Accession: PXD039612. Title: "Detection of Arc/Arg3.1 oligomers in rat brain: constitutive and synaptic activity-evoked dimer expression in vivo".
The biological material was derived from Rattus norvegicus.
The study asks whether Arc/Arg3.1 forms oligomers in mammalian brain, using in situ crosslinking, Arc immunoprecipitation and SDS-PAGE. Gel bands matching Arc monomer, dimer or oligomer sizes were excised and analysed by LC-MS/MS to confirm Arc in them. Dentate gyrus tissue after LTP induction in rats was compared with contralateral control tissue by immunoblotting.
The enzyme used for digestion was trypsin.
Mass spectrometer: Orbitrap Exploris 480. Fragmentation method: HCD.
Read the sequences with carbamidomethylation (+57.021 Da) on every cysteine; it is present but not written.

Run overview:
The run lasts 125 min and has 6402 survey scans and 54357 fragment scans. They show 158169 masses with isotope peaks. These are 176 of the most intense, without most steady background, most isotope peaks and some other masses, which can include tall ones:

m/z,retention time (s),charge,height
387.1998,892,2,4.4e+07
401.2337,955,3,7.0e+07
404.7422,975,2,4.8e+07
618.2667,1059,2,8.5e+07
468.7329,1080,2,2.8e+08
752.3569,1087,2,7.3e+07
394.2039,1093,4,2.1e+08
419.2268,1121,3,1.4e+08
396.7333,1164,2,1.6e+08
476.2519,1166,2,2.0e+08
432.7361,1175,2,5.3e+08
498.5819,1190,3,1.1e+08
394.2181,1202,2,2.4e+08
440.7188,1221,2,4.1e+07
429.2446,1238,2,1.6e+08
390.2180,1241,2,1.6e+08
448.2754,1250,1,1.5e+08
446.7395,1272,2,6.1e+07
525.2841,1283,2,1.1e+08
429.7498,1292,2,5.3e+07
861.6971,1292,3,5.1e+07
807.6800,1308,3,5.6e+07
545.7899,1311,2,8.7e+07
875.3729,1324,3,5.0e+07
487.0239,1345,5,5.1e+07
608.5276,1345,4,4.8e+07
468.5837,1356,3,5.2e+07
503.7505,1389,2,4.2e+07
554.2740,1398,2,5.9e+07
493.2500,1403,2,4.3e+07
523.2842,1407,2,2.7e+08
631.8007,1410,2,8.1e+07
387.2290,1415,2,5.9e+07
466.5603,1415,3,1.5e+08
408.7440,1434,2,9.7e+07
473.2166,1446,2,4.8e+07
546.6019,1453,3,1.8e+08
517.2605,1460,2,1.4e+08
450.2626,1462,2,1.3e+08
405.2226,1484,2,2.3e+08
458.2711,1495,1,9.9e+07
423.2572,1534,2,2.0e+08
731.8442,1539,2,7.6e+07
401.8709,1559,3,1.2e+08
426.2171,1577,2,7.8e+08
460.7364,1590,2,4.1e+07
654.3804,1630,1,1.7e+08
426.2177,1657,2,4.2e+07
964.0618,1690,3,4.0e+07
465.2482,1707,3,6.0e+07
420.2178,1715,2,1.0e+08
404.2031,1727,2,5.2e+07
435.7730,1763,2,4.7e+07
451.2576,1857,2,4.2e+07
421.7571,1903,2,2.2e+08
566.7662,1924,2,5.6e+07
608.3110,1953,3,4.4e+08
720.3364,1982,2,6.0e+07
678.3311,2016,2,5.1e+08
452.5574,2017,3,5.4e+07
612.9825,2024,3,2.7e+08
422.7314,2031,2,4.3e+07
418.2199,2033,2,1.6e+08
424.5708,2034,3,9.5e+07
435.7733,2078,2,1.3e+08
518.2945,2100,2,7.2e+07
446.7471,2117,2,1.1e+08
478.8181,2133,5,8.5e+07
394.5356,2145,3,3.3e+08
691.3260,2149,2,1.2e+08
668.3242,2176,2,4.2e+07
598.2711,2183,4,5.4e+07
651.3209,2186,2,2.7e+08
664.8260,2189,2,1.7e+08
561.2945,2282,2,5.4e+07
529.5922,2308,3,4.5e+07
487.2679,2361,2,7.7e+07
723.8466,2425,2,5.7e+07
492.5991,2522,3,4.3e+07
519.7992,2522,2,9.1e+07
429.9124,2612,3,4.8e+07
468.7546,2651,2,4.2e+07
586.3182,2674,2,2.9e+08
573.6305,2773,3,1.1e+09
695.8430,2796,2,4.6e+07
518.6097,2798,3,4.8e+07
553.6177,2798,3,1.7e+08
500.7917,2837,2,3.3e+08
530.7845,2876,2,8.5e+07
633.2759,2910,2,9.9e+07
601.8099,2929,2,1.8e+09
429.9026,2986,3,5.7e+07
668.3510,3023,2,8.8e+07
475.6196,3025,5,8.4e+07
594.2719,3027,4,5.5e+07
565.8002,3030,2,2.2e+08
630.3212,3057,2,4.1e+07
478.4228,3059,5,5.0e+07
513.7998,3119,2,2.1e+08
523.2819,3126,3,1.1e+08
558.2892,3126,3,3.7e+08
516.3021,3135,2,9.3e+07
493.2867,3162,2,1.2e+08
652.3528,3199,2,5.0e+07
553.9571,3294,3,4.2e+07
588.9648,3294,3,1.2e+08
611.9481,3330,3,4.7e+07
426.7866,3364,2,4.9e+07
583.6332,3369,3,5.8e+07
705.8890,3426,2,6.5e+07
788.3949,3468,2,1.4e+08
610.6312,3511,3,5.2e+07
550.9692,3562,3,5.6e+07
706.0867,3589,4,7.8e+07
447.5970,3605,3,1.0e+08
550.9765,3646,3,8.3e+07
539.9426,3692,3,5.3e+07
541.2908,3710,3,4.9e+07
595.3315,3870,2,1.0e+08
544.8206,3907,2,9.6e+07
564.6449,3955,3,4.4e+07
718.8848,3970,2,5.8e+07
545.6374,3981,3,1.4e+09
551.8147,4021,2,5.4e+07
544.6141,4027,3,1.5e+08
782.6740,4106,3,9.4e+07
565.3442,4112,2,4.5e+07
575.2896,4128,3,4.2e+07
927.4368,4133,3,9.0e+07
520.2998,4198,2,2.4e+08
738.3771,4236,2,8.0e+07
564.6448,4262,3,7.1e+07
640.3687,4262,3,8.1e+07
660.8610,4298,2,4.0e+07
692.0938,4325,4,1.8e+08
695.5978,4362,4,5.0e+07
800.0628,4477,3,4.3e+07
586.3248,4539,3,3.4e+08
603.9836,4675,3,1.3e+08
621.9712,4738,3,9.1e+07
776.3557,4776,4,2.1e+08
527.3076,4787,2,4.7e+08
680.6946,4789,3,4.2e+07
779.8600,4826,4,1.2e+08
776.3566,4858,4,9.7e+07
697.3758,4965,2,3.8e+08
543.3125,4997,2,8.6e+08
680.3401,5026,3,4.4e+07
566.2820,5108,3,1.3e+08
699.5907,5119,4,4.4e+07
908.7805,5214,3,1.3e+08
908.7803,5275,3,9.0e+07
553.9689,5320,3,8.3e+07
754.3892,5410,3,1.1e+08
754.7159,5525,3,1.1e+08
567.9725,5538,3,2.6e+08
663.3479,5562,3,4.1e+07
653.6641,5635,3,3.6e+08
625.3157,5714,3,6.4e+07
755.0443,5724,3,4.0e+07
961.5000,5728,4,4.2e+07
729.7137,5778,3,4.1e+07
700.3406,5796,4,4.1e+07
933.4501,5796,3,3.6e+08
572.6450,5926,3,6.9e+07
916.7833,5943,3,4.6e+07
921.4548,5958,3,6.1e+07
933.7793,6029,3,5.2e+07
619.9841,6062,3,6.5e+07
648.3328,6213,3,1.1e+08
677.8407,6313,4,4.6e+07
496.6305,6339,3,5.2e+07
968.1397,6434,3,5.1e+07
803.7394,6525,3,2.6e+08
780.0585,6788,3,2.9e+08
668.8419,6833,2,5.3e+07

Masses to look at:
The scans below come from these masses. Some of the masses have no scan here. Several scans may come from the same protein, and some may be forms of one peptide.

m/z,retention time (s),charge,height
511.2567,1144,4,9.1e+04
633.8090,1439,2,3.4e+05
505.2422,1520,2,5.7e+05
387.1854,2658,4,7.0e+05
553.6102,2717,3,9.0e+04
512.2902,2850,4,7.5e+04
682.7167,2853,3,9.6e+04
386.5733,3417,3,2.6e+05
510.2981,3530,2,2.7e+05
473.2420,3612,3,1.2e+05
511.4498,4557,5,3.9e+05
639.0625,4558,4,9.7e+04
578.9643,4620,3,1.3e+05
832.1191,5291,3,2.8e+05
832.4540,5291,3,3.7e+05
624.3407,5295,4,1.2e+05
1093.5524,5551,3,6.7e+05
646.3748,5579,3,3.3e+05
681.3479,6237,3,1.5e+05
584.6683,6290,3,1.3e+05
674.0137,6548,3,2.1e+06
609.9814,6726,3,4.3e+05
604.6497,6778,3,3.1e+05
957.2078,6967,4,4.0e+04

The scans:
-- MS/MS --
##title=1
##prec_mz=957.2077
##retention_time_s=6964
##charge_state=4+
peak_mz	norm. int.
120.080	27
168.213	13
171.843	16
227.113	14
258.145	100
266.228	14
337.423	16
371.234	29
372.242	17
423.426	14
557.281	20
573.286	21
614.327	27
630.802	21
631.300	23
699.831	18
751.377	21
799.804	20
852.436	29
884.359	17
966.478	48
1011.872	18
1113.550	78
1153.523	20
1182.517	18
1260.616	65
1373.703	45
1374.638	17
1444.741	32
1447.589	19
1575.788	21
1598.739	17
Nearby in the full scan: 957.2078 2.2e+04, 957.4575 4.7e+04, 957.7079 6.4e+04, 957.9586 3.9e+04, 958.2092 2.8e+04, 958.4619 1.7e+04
Ranked matches:
#1 SGLLSDLSAFCQDHSYDALVAMAIFFNTHNEPVR, probability 0.90
Protein: Exopolyphosphatase PRUNE1 (Prune1, Q6AYG3)
Identified fragments:
| m/z | ion |
|---|---|
| 614.327 | y_5 |
| 751.377 | y_6 |
| 852.436 | y_7 |
| 966.478 | y_8 |
| 1113.550 | y_9 |
| 557.281 | y_9 2+ |
| 1260.616 | y_10 |
| 630.802 | y_10 2+ |
| 1373.703 | y_11 |
| 1444.741 | y_12 |
| 1575.788 | y_13 |
| 258.145 | b_3 |
| 371.234 | b_4 |
| 573.286 | b_6 |
| 120.080 | immonium F |
| 631.300 | y_10 2+ M+1 |

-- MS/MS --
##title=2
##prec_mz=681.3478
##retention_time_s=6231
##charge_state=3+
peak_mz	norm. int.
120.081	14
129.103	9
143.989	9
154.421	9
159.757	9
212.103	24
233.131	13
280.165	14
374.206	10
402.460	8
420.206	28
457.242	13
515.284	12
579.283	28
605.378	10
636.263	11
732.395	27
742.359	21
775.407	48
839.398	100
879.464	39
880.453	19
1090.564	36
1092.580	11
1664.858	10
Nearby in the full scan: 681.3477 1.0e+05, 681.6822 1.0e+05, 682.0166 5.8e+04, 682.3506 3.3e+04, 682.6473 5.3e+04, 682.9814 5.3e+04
Ranked matches:
#1 FKLDLDFPNLPYLM(+15.99)DGK, probability 0.90
Protein: Glutathione S-transferase Mu 5 (Gstm5, Q9Z1B2)
Identified fragments:
| m/z | ion |
|---|---|
| 579.283 | y_5 |
| 839.398 | y_7 |
| 420.206 | y_7 2+ |
| 732.395 | b_6 |
| 879.464 | b_7 |
| 1090.564 | b_9 |
| 129.103 | y_1-H2O |
| 515.284 | y_5-CH4SO |
| 775.407 | y_7-CH4SO |
| 212.103 | int PN |
| 374.206 | int LPY |
| 120.081 | immonium F |

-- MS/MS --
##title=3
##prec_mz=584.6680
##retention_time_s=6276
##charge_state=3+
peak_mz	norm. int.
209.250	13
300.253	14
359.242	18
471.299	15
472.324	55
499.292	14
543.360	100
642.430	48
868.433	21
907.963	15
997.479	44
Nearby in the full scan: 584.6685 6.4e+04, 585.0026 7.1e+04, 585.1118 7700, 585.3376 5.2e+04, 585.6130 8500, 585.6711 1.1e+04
Ranked matches:
#1 LPIVNESDELVAIIAR, probability 0.90
Protein: Inosine-5'-monophosphate dehydrogenase 2 (Impdh2, E9PU28)
Identified fragments:
| m/z | ion |
|---|---|
| 359.242 | y_3 |
| 472.324 | y_4 |
| 543.360 | y_5 |
| 642.430 | y_6 |
| 868.433 | b_8 |
| 997.479 | b_9 |

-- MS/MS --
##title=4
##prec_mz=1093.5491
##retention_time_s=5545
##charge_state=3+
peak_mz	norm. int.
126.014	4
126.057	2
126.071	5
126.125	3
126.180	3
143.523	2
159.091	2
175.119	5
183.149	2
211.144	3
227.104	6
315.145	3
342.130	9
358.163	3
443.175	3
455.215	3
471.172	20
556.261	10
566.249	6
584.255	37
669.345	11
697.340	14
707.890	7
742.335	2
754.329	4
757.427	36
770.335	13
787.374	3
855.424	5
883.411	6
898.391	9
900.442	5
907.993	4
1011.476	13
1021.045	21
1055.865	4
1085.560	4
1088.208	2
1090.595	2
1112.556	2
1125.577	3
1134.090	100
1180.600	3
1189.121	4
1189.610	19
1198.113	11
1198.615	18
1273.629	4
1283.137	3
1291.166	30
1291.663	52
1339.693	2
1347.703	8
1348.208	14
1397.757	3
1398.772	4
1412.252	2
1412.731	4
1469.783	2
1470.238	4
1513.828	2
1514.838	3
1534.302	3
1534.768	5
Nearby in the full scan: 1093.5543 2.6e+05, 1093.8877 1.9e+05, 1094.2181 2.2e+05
Ranked matches:
#1 IPEDEIWQPEPESVDVPARPITNTFLER picked at isotope +1, probability 0.50
#2 IPEDEIWQ(+0.98)PEPESVDVPARPITNTFLER, probability 0.35
Protein: Amine oxidase [flavin-containing] B (Maob, P19643)
Identified fragments for the leading candidate:
| m/z | ion |
|---|---|
| 175.119 | y_1 |
| 1090.595 | y_9 |
| 707.890 | y_12 2+ |
| 1513.828 | y_13 |
| 757.427 | y_13 2+ |
| 907.993 | y_16 2+ |
| 1021.045 | y_18 2+ |
| 1085.560 | y_19 2+ |
| 1134.090 | y_20 2+ |
| 1198.113 | y_21 2+ |
| 1291.166 | y_22 2+ |
| 1347.703 | y_23 2+ |
| 211.144 | b_2 |
| 455.215 | b_4 |
| 584.255 | b_5 |
| 697.340 | b_6 |
| 883.411 | b_7 |
| 1011.476 | b_8 |
| 1397.757 | y_12-NH3 |
| 1125.577 | y_20-NH3 2+ |
| 1189.121 | y_21-H2O 2+ |
| 1189.610 | y_21-NH3 2+ |
| 566.249 | b_5-H2O |
| 183.149 | a_2 |
| 556.261 | a_5 |
| 669.345 | a_6 |
| 855.424 | a_7 |
| 227.104 | int PE |
| 315.145 | int WQ |
| 342.130 | int PED |
| 358.163 | int DEI |
| 443.175 | int EPES |
| 471.172 | int PEDE |
| 770.335 | int PEDEIW |
| 159.091 | immonium W |
| 1198.615 | y_21 2+ M+1 |
| 1291.663 | y_22 2+ M+1 |
| 1348.208 | y_23 2+ M+1 |
| 1398.772 | y_12-NH3 M+1 |
| 1514.838 | y_13 M+1 |

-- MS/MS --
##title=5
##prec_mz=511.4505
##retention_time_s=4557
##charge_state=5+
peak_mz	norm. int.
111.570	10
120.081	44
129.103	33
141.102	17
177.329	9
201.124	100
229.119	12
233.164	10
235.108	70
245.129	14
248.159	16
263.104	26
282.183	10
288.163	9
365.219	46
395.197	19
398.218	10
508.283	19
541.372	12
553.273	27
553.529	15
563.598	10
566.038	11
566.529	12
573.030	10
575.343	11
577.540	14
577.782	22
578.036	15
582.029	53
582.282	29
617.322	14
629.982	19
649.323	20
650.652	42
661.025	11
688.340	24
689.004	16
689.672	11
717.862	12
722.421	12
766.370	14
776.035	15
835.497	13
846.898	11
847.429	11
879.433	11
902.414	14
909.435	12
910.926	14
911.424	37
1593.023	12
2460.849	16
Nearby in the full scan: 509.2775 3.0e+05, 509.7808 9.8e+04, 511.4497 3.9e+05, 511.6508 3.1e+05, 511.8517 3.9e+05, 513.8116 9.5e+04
Ranked matches:
#1 DIDFLKEEEHDRFLEEIM(+15.99)TK, probability 0.99
Protein: Inosine-5'-monophosphate dehydrogenase 2 (Impdh2, E9PU28)
Identified fragments:
| m/z | ion |
|---|---|
| 248.159 | y_2 |
| 395.197 | y_3 |
| 508.283 | y_4 |
| 766.370 | y_6 |
| 879.433 | y_7 |
| 649.323 | y_10 2+ |
| 717.862 | y_11 2+ |
| 846.898 | y_13 2+ |
| 911.424 | y_14 2+ |
| 650.652 | y_15 3+ |
| 688.340 | y_16 3+ |
| 229.119 | b_2 |
| 129.103 | y_1-H2O |
| 902.414 | y_14-H2O 2+ |
| 201.124 | a_2 |
| 120.081 | immonium F |

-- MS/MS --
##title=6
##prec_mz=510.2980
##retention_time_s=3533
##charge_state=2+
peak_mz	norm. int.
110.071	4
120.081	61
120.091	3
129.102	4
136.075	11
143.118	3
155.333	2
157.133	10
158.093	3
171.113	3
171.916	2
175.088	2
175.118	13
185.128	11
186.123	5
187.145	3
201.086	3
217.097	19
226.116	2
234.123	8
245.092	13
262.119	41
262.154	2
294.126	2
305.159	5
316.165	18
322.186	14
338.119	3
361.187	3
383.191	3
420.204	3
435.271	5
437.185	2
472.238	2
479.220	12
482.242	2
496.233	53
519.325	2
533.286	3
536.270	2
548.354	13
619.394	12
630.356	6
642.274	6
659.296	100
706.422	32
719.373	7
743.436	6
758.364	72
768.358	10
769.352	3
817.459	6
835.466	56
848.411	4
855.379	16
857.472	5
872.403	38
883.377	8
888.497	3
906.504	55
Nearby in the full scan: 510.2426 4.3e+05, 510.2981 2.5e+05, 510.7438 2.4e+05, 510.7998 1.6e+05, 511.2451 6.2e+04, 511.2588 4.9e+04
Ranked matches:
#1 IAESALIFR, probability 0.99
Protein: Exopolyphosphatase PRUNE1 (Prune1, Q6AYG3)
Identified fragments:
| m/z | ion |
|---|---|
| 175.118 | y_1 |
| 322.186 | y_2 |
| 435.271 | y_3 |
| 548.354 | y_4 |
| 619.394 | y_5 |
| 706.422 | y_6 |
| 835.466 | y_7 |
| 906.504 | y_8 |
| 185.128 | b_2 |
| 472.238 | b_5 |
| 158.093 | y_1-NH3 |
| 305.159 | y_2-NH3 |
| 817.459 | y_7-H2O |
| 888.497 | y_8-H2O |
| 383.191 | b_4-H2O |
| 157.133 | a_2 |
| 120.081 | immonium F |

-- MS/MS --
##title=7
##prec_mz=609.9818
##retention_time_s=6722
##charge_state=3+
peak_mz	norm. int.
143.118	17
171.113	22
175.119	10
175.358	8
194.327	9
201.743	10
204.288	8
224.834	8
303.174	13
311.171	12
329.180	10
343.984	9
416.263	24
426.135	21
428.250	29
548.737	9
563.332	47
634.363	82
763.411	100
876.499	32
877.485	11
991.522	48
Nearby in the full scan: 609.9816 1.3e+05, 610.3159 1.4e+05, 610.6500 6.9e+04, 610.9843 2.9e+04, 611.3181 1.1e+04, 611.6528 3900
Ranked matches:
#1 VAVSAVYM(+15.99)DLEAFLQR, probability 0.99
Protein: Exopolyphosphatase PRUNE1 (Prune1, Q6AYG3)
Identified fragments:
| m/z | ion |
|---|---|
| 175.119 | y_1 |
| 303.174 | y_2 |
| 416.263 | y_3 |
| 563.332 | y_4 |
| 634.363 | y_5 |
| 763.411 | y_6 |
| 876.499 | y_7 |
| 991.522 | y_8 |
| 171.113 | b_2 |
| 428.250 | b_5 |
| 143.118 | a_2 |
| 329.180 | int AVSA |
| 426.135 | int YM(+15.99)D |

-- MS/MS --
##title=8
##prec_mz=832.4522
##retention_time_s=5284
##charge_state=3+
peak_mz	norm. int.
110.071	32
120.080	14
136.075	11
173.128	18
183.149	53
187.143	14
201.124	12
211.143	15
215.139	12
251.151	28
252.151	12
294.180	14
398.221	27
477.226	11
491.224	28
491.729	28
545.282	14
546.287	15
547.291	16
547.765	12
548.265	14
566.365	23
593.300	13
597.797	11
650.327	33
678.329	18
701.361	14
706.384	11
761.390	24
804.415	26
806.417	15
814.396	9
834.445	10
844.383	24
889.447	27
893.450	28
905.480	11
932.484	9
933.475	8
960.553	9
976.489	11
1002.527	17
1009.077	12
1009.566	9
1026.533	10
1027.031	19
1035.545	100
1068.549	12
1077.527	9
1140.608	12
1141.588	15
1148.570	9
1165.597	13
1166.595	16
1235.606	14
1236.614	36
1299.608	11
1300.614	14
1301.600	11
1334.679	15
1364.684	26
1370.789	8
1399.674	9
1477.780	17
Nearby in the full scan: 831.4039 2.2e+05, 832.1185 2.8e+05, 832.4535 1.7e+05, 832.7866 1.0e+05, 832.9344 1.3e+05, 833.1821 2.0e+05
Ranked matches:
#1 LTPIPSISAHLQAYLQGNTQVSR picked at isotope +1, probability 0.90
Protein: Exopolyphosphatase PRUNE1 (Prune1, Q6AYG3)
Identified fragments:
| m/z | ion |
|---|---|
| 761.390 | y_7 |
| 889.447 | y_8 |
| 1002.527 | y_9 |
| 1165.597 | y_10 |
| 1236.614 | y_11 |
| 1364.684 | y_12 |
| 1477.780 | y_13 |
| 1035.545 | y_19 2+ |
| 1140.608 | y_21 2+ |
| 215.139 | b_2 |
| 1148.570 | y_10-NH3 |
| 834.445 | y_15-H2O 2+ |
| 1026.533 | y_19-H2O 2+ |
| 1027.031 | y_19-NH3 2+ |
| 294.180 | b_3-H2O |
| 187.143 | a_2 |
| 593.300 | int PSISAH |
| 110.071 | immonium H |
| 136.075 | immonium Y |
| 1166.595 | y_10 M+1 |

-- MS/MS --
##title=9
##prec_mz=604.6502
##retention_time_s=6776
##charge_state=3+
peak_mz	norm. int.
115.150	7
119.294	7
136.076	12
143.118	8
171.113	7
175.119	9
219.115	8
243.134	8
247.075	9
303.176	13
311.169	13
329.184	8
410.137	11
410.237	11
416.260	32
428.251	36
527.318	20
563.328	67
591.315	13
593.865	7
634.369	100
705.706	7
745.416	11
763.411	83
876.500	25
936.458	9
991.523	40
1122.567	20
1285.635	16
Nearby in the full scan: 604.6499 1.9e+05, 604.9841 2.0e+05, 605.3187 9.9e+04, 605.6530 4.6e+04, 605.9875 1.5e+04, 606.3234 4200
Against scan 7, this peptide measures about 15.99 Da lighter. Shared peaks include that scan's y_1, y_2, y_3, y_4, y_5, y_6, y_7 and y_8.
Ranked matches:
#1 VAVSAVYMDLEAFLQR, probability 0.99
Protein: Exopolyphosphatase PRUNE1 (Prune1, Q6AYG3)
Identified fragments:
| m/z | ion |
|---|---|
| 175.119 | y_1 |
| 303.176 | y_2 |
| 416.260 | y_3 |
| 563.328 | y_4 |
| 634.369 | y_5 |
| 763.411 | y_6 |
| 876.500 | y_7 |
| 991.523 | y_8 |
| 1122.567 | y_9 |
| 1285.635 | y_10 |
| 171.113 | b_2 |
| 428.251 | b_5 |
| 527.318 | b_6 |
| 936.458 | b_9 |
| 410.237 | b_5-H2O |
| 143.118 | a_2 |
| 219.115 | int AF |
| 243.134 | int LE |
| 247.075 | int MD |
| 329.184 | int AVSA |
| 410.137 | int YMD |
| 136.076 | immonium Y |

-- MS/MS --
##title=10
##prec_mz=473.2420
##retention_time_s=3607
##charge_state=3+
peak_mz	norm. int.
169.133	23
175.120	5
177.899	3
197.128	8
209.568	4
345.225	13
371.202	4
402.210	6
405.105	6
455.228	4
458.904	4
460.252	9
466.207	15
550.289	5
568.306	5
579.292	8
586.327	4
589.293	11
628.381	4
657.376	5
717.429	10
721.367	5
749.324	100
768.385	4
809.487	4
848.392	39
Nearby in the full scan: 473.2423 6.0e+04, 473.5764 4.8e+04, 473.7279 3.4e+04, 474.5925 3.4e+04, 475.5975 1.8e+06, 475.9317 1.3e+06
Ranked matches:
#1 TPAGQLEAALGM(+15.99)SR, probability 0.99
Protein: Exopolyphosphatase PRUNE1 (Prune1, Q6AYG3)
Identified fragments:
| m/z | ion |
|---|---|
| 175.120 | y_1 |
| 466.207 | y_4 |
| 579.292 | y_5 |
| 721.367 | y_7 |
| 455.228 | b_5 |
| 568.306 | b_6 |
| 768.385 | b_8 |
| 402.210 | y_4-CH4SO |
| 586.327 | y_6-CH4SO |
| 550.289 | b_6-H2O |

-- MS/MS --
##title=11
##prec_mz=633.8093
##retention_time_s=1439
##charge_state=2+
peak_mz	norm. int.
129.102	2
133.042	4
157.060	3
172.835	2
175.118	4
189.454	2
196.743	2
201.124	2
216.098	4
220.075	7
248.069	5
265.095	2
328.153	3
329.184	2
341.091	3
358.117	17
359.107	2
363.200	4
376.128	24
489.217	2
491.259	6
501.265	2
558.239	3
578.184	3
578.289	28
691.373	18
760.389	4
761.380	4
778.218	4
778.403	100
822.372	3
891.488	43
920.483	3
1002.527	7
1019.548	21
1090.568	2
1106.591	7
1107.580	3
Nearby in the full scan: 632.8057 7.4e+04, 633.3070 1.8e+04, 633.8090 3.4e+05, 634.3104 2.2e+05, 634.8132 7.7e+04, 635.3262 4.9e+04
Ranked matches:
#1 CSQISLSQSTR, probability 0.99
Protein: Exopolyphosphatase PRUNE1 (Prune1, Q6AYG3)
Identified fragments:
| m/z | ion |
|---|---|
| 175.118 | y_1 |
| 363.200 | y_3 |
| 491.259 | y_4 |
| 578.289 | y_5 |
| 691.373 | y_6 |
| 778.403 | y_7 |
| 891.488 | y_8 |
| 1019.548 | y_9 |
| 1106.591 | y_10 |
| 248.069 | b_2 |
| 376.128 | b_3 |
| 489.217 | b_4 |
| 760.389 | y_7-H2O |
| 761.380 | y_7-NH3 |
| 1002.527 | y_9-NH3 |
| 501.265 | y_9-H2O 2+ |
| 358.117 | b_3-H2O |
| 359.107 | b_3-NH3 |
| 558.239 | b_5-H2O |
| 133.042 | a_1 |
| 220.075 | a_2 |
| 201.124 | int IS |
| 216.098 | int SQ |
| 329.184 | int SQI |

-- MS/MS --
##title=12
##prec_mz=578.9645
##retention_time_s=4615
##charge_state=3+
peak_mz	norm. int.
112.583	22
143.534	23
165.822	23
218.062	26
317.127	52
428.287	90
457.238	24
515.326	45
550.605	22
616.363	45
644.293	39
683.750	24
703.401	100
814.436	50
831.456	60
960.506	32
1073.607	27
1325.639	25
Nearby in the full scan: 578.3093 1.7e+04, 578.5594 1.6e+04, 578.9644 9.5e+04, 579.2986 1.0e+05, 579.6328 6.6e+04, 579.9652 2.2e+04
Ranked matches:
#1 MTICGVLEQSTSPALK, probability 0.90
Protein: Exopolyphosphatase PRUNE1 (Prune1, Q6AYG3)
Identified fragments:
| m/z | ion |
|---|---|
| 428.287 | y_4 |
| 515.326 | y_5 |
| 616.363 | y_6 |
| 703.401 | y_7 |
| 831.456 | y_8 |
| 960.506 | y_9 |
| 814.436 | y_8-NH3 |
| 644.293 | b_6-H2O |
| 218.062 | int CG |
| 317.127 | int CGV |

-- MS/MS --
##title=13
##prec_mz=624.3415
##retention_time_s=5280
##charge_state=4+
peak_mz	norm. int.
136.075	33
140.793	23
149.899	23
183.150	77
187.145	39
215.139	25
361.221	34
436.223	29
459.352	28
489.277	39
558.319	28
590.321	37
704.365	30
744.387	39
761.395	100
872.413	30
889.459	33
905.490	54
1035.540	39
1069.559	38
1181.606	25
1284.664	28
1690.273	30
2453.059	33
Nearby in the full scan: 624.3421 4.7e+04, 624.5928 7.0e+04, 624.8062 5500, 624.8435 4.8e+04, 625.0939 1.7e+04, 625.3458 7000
Ranked matches:
#1 LTPIPSISAHLQAYLQGNTQVSR, probability 0.90
Protein: Exopolyphosphatase PRUNE1 (Prune1, Q6AYG3)
Identified fragments:
| m/z | ion |
|---|---|
| 361.221 | y_3 |
| 489.277 | y_4 |
| 590.321 | y_5 |
| 704.365 | y_6 |
| 761.395 | y_7 |
| 889.459 | y_8 |
| 1035.540 | y_19 2+ |
| 215.139 | b_2 |
| 872.413 | y_8-NH3 |
| 436.223 | y_8-H2O 2+ |
| 187.145 | a_2 |
| 136.075 | immonium Y |

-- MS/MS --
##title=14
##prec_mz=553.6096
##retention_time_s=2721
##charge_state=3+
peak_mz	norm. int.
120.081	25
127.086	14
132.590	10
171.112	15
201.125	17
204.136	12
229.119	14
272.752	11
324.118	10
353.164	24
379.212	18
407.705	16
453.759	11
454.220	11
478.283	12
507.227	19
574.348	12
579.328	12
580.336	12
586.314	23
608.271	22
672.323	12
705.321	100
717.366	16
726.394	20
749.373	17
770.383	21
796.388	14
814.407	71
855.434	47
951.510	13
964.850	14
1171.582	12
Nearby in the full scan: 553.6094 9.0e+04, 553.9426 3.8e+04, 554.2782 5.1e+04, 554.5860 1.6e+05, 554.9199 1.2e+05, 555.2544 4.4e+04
Ranked matches:
#1 LHQVTFEVPTCE(+14.02)GK, probability 0.90
Protein: Synaptoporin (Synpr, A0A8I5ZK40)
Identified fragments:
| m/z | ion |
|---|---|
| 204.136 | y_2 |
| 507.227 | y_4 |
| 608.271 | y_5 |
| 705.321 | y_6 |
| 353.164 | y_6 2+ |
| 379.212 | b_3 |
| 478.283 | b_4 |
| 579.328 | b_5 |
| 726.394 | b_6 |
| 855.434 | b_7 |
| 201.125 | int VT |
| 229.119 | int EV |
| 120.081 | immonium F |

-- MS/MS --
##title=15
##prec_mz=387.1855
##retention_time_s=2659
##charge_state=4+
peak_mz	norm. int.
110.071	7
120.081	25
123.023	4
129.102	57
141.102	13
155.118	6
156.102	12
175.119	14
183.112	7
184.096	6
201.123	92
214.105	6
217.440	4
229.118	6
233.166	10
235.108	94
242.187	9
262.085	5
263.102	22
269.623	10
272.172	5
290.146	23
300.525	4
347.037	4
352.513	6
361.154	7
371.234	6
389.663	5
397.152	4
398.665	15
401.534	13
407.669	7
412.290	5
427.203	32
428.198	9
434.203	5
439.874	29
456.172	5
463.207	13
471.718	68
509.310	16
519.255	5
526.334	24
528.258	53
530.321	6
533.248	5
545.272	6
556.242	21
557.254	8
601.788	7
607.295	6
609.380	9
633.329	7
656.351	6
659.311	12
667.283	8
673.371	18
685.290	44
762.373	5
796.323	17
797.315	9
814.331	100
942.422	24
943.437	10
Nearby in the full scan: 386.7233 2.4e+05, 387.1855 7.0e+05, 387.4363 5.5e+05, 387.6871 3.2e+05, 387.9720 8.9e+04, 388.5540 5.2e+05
Relative to scan 5, this peptide measures about 1007.50 Da lighter. Recurring here: scan 5's b_2. Moved by the same mass, divided by the ion's charge: that scan's y_11 2+ to 214.105 (y_3 2+ here), y_14 2+ to 407.669 (y_6 2+ here), y_16 3+ to 352.513 (y_8 3+ here).
Ranked matches:
#1 DIDFLKEEEHDR, probability 0.99
Protein: Inosine-5'-monophosphate dehydrogenase 2 (Impdh2, E9PU28)
Identified fragments:
| m/z | ion |
|---|---|
| 175.119 | y_1 |
| 290.146 | y_2 |
| 427.203 | y_3 |
| 214.105 | y_3 2+ |
| 556.242 | y_4 |
| 685.290 | y_5 |
| 814.331 | y_6 |
| 407.669 | y_6 2+ |
| 942.422 | y_7 |
| 471.718 | y_7 2+ |
| 528.258 | y_8 2+ |
| 352.513 | y_8 3+ |
| 601.788 | y_9 2+ |
| 401.534 | y_9 3+ |
| 659.311 | y_10 2+ |
| 439.874 | y_10 3+ |
| 229.118 | b_2 |
| 269.623 | y_4-H2O 2+ |
| 667.283 | y_5-H2O |
| 796.323 | y_6-H2O |
| 797.315 | y_6-NH3 |
| 398.665 | y_6-H2O 2+ |
| 463.207 | y_7-NH3 2+ |
| 519.255 | y_8-H2O 2+ |
| 201.123 | a_2 |
| 235.108 | int DF-CO |
| 242.187 | int LK |
| 263.102 | int DF |
| 110.071 | immonium H |
| 120.081 | immonium F |

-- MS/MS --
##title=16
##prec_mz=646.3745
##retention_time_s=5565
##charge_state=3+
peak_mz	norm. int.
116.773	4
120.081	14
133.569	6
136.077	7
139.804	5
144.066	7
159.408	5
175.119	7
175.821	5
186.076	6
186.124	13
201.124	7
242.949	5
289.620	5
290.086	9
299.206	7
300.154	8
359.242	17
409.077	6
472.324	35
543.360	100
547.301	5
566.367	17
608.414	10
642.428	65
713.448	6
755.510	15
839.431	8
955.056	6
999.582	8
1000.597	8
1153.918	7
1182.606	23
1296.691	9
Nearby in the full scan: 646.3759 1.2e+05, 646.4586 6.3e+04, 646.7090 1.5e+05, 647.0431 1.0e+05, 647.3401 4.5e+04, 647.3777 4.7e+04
Relative to scan 3, this peptide measures about 185.12 Da heavier. Shared peaks include scan 3's y_3, y_4, y_5 and y_6. Shifted by that mass: scan 3's b_9 to 1182.606 (b_11 here).
Ranked matches:
#1 GKLPIVNESDELVAIIAR, probability 0.99
Protein: Inosine-5'-monophosphate dehydrogenase 2 (Impdh2, E9PU28)
Identified fragments:
| m/z | ion |
|---|---|
| 175.119 | y_1 |
| 359.242 | y_3 |
| 472.324 | y_4 |
| 543.360 | y_5 |
| 642.428 | y_6 |
| 755.510 | y_7 |
| 999.582 | y_9 |
| 186.124 | b_2 |
| 299.206 | b_3 |
| 608.414 | b_6 |
| 1182.606 | b_11 |

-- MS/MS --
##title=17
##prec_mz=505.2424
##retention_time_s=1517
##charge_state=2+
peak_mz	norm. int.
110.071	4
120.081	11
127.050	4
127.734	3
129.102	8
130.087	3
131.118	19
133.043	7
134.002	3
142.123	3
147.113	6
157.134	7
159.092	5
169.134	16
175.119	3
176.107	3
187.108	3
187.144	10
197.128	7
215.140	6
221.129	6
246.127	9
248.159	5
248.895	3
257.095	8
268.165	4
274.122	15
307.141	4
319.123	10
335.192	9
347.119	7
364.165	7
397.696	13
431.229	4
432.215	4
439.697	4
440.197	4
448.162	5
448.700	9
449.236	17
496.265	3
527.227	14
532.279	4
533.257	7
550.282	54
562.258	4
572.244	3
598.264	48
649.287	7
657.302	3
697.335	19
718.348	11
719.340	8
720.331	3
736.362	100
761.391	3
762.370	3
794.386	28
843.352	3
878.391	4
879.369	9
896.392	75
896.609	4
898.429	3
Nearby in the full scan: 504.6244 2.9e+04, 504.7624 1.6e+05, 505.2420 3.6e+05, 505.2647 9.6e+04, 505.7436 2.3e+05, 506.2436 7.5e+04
Ranked matches:
#1 ICWTNSTK, probability 0.99
Protein: Amine oxidase [flavin-containing] B (Maob, P19643)
Identified fragments:
| m/z | ion |
|---|---|
| 147.113 | y_1 |
| 248.159 | y_2 |
| 335.192 | y_3 |
| 449.236 | y_4 |
| 550.282 | y_5 |
| 736.362 | y_6 |
| 896.392 | y_7 |
| 448.700 | y_7 2+ |
| 274.122 | b_2 |
| 129.102 | y_1-H2O |
| 130.087 | y_1-NH3 |
| 431.229 | y_4-H2O |
| 533.257 | y_5-NH3 |
| 718.348 | y_6-H2O |
| 719.340 | y_6-NH3 |
| 878.391 | y_7-H2O |
| 879.369 | y_7-NH3 |
| 439.697 | y_7-H2O 2+ |
| 246.127 | a_2 |
| 319.123 | int CW-CO |
| 347.119 | int CW |
| 448.162 | int CWT |
| 133.043 | immonium C(cam) |
| 159.092 | immonium W |
Probably mixed in: LTPVAYGCK, charge 2, m/z 504.76; its peaks: b_2 215.140, y_2 307.141, y_3 364.165, y_4 527.227, y_5 598.264, y_6 697.335, y_7 794.386

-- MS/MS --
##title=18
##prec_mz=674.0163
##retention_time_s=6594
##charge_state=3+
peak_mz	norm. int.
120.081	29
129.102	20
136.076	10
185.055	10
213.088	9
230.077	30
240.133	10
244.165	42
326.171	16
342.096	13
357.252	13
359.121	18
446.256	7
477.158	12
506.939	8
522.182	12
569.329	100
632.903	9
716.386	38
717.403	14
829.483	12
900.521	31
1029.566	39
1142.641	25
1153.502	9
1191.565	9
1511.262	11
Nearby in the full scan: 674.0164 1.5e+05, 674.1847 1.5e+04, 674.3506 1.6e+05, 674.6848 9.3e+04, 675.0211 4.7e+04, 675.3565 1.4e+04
Ranked matches:
#1 DNEYVEKLEALFPDLPK, probability 0.99
Protein: Exopolyphosphatase PRUNE1 (Prune1, Q6AYG3)
Identified fragments:
| m/z | ion |
|---|---|
| 244.165 | y_2 |
| 357.252 | y_3 |
| 569.329 | y_5 |
| 829.483 | y_7 |
| 900.521 | y_8 |
| 1029.566 | y_9 |
| 1142.641 | y_10 |
| 230.077 | b_2 |
| 359.121 | b_3 |
| 522.182 | b_4 |
| 1191.565 | b_10 |
| 129.102 | y_1-H2O |
| 342.096 | b_3-NH3 |
| 213.088 | int PD |
| 326.171 | int PDL |
| 120.081 | immonium F |
| 136.076 | immonium Y |

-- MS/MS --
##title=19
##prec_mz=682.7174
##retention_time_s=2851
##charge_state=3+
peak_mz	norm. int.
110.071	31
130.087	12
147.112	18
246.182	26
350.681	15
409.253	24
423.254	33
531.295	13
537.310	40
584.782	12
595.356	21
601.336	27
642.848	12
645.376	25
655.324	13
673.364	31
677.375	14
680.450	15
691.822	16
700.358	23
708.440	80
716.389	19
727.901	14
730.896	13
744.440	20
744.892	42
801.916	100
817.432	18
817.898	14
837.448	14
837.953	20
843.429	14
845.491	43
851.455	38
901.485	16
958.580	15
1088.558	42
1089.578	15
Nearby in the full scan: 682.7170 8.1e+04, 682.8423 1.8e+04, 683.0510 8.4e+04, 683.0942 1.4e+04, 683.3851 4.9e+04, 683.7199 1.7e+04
Ranked matches:
#1 LERPVIHIDQTGENVVVK, probability 0.99
Protein: Amine oxidase [flavin-containing] B (Maob, P19643)
Identified fragments:
| m/z | ion |
|---|---|
| 147.112 | y_1 |
| 246.182 | y_2 |
| 1088.558 | y_10 |
| 595.356 | b_5 |
| 708.440 | b_6 |
| 845.491 | b_7 |
| 423.254 | b_7 2+ |
| 958.580 | b_8 |
| 537.310 | b_9 2+ |
| 601.336 | b_10 2+ |
| 744.892 | b_13 2+ |
| 801.916 | b_14 2+ |
| 851.455 | b_15 2+ |
| 130.087 | y_1-NH3 |
| 642.848 | b_11-H2O 2+ |
| 680.450 | a_6 |
| 110.071 | immonium H |

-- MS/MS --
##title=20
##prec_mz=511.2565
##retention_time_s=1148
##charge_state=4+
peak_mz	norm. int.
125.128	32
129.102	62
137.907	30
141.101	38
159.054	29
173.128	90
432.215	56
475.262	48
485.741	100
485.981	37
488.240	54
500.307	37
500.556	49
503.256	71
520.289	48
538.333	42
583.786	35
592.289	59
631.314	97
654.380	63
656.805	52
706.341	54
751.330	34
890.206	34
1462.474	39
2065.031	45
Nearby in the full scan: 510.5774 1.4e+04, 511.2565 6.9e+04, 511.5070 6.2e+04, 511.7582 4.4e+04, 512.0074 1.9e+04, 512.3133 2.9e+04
Ranked matches:
#1 RTSSAQVEGGVHGLHSYEK, probability 0.90
Protein: Inosine-5'-monophosphate dehydrogenase 2 (Impdh2, E9PU28)
Identified fragments:
| m/z | ion |
|---|---|
| 485.741 | y_8 2+ |
| 592.289 | y_11 2+ |
| 656.805 | y_12 2+ |
| 706.341 | y_13 2+ |
| 432.215 | b_4 |
| 503.256 | b_5 |
| 631.314 | b_6 |
| 129.102 | y_1-H2O |
| 583.786 | y_11-NH3 2+ |

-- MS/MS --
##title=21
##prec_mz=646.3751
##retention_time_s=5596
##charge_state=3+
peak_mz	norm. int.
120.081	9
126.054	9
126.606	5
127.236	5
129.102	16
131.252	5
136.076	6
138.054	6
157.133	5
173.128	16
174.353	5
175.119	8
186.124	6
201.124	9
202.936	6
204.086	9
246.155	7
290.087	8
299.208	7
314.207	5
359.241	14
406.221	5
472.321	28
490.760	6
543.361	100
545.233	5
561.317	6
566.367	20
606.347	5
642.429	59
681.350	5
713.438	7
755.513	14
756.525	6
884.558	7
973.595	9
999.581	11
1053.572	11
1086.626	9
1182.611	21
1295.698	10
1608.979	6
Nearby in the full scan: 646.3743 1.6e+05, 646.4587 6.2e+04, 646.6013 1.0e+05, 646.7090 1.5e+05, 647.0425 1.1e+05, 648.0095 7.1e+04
The same precursor as scan 16. The peaks in common include scan 16's b_11, y_1, y_3, y_4, y_5, y_6, y_7 and y_9.
Ranked matches:
#1 GKLPIVNESDELVAIIAR, probability 0.98
Protein: Inosine-5'-monophosphate dehydrogenase 2 (Impdh2, E9PU28)
Identified fragments:
| m/z | ion |
|---|---|
| 175.119 | y_1 |
| 246.155 | y_2 |
| 359.241 | y_3 |
| 472.321 | y_4 |
| 543.361 | y_5 |
| 642.429 | y_6 |
| 755.513 | y_7 |
| 884.558 | y_8 |
| 999.581 | y_9 |
| 1086.626 | y_10 |
| 186.124 | b_2 |
| 299.208 | b_3 |
| 1053.572 | b_10 |
| 1182.611 | b_11 |
| 1295.698 | b_12 |

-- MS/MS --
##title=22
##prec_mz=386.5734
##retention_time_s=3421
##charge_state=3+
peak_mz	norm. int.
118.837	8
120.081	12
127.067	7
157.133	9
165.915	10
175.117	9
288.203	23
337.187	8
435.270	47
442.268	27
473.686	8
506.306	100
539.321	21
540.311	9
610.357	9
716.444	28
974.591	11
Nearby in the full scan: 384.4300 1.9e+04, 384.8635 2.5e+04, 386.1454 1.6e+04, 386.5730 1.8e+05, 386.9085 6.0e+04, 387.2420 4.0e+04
Ranked matches:
#1 ALKEPLAFLR, probability 0.99
Protein: Synaptoporin (Synpr, A0A8I5ZK40)
Identified fragments:
| m/z | ion |
|---|---|
| 175.117 | y_1 |
| 288.203 | y_2 |
| 435.270 | y_3 |
| 506.306 | y_4 |
| 716.444 | y_6 |
| 442.268 | b_4 |
| 539.321 | b_5 |
| 157.133 | a_2 |
| 120.081 | immonium F |

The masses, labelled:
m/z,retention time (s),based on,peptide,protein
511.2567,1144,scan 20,RTSSAQVEGGVHGLHSYEK,Impdh2
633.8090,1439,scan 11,CSQISLSQSTR,Prune1
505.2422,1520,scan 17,ICWTNSTK,Maob
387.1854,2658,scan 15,DIDFLKEEEHDR,Impdh2
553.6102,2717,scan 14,LHQVTFEVPTCE(+14.02)GK,Synpr
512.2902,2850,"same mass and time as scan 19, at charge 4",LERPVIHIDQTGENVVVK,Maob
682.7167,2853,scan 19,LERPVIHIDQTGENVVVK,Maob
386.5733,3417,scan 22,ALKEPLAFLR,Synpr
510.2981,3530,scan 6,IAESALIFR,Prune1
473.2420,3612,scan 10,TPAGQLEAALGM(+15.99)SR,Prune1
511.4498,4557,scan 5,DIDFLKEEEHDRFLEEIM(+15.99)TK,Impdh2
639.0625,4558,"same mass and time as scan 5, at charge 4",DIDFLKEEEHDRFLEEIM(+15.99)TK,Impdh2
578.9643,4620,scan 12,MTICGVLEQSTSPALK,Prune1
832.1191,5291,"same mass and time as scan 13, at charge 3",LTPIPSISAHLQAYLQGNTQVSR,Prune1
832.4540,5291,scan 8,LTPIPSISAHLQAYLQGNTQVSR picked at isotope +1,Prune1
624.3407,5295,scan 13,LTPIPSISAHLQAYLQGNTQVSR,Prune1
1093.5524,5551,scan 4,IPEDEIWQPEPESVDVPARPITNTFLER picked at isotope +1 (uncertain),Maob
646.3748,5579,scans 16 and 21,GKLPIVNESDELVAIIAR,Impdh2
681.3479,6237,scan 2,FKLDLDFPNLPYLM(+15.99)DGK,Gstm5
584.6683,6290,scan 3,LPIVNESDELVAIIAR,Impdh2
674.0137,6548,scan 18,DNEYVEKLEALFPDLPK,Prune1
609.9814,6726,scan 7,VAVSAVYM(+15.99)DLEAFLQR,Prune1
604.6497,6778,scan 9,VAVSAVYMDLEAFLQR,Prune1
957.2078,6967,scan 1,SGLLSDLSAFCQDHSYDALVAMAIFFNTHNEPVR,Prune1

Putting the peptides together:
- Scans 1, 6, 7, 8, 9, 10, 11, 12, 13 and 18: 8 peptides of Exopolyphosphatase PRUNE1 (Prune1, Q6AYG3). These scans cover residues 78-86, 194-210, 248-297, 310-348, 368-381 and 438-448 of its 454 residues.
- Scans 3, 5, 15, 16, 20 and 21: 5 peptides of Inosine-5'-monophosphate dehydrogenase 2 (Impdh2, E9PU28). These scans cover residues 162-181, 207-224 and 493-511 of its 514 residues.
- Scans 4, 17 and 19: 3 peptides of Amine oxidase [flavin-containing] B (Maob, P19643). These scans cover residues 155-162, 231-248 and 457-484 of its 520 residues.
- Scans 14 and 22: 2 peptides of Synaptoporin (Synpr, A0A8I5ZK40). These scans cover residues 56-65 and 112-125 of its 326 residues.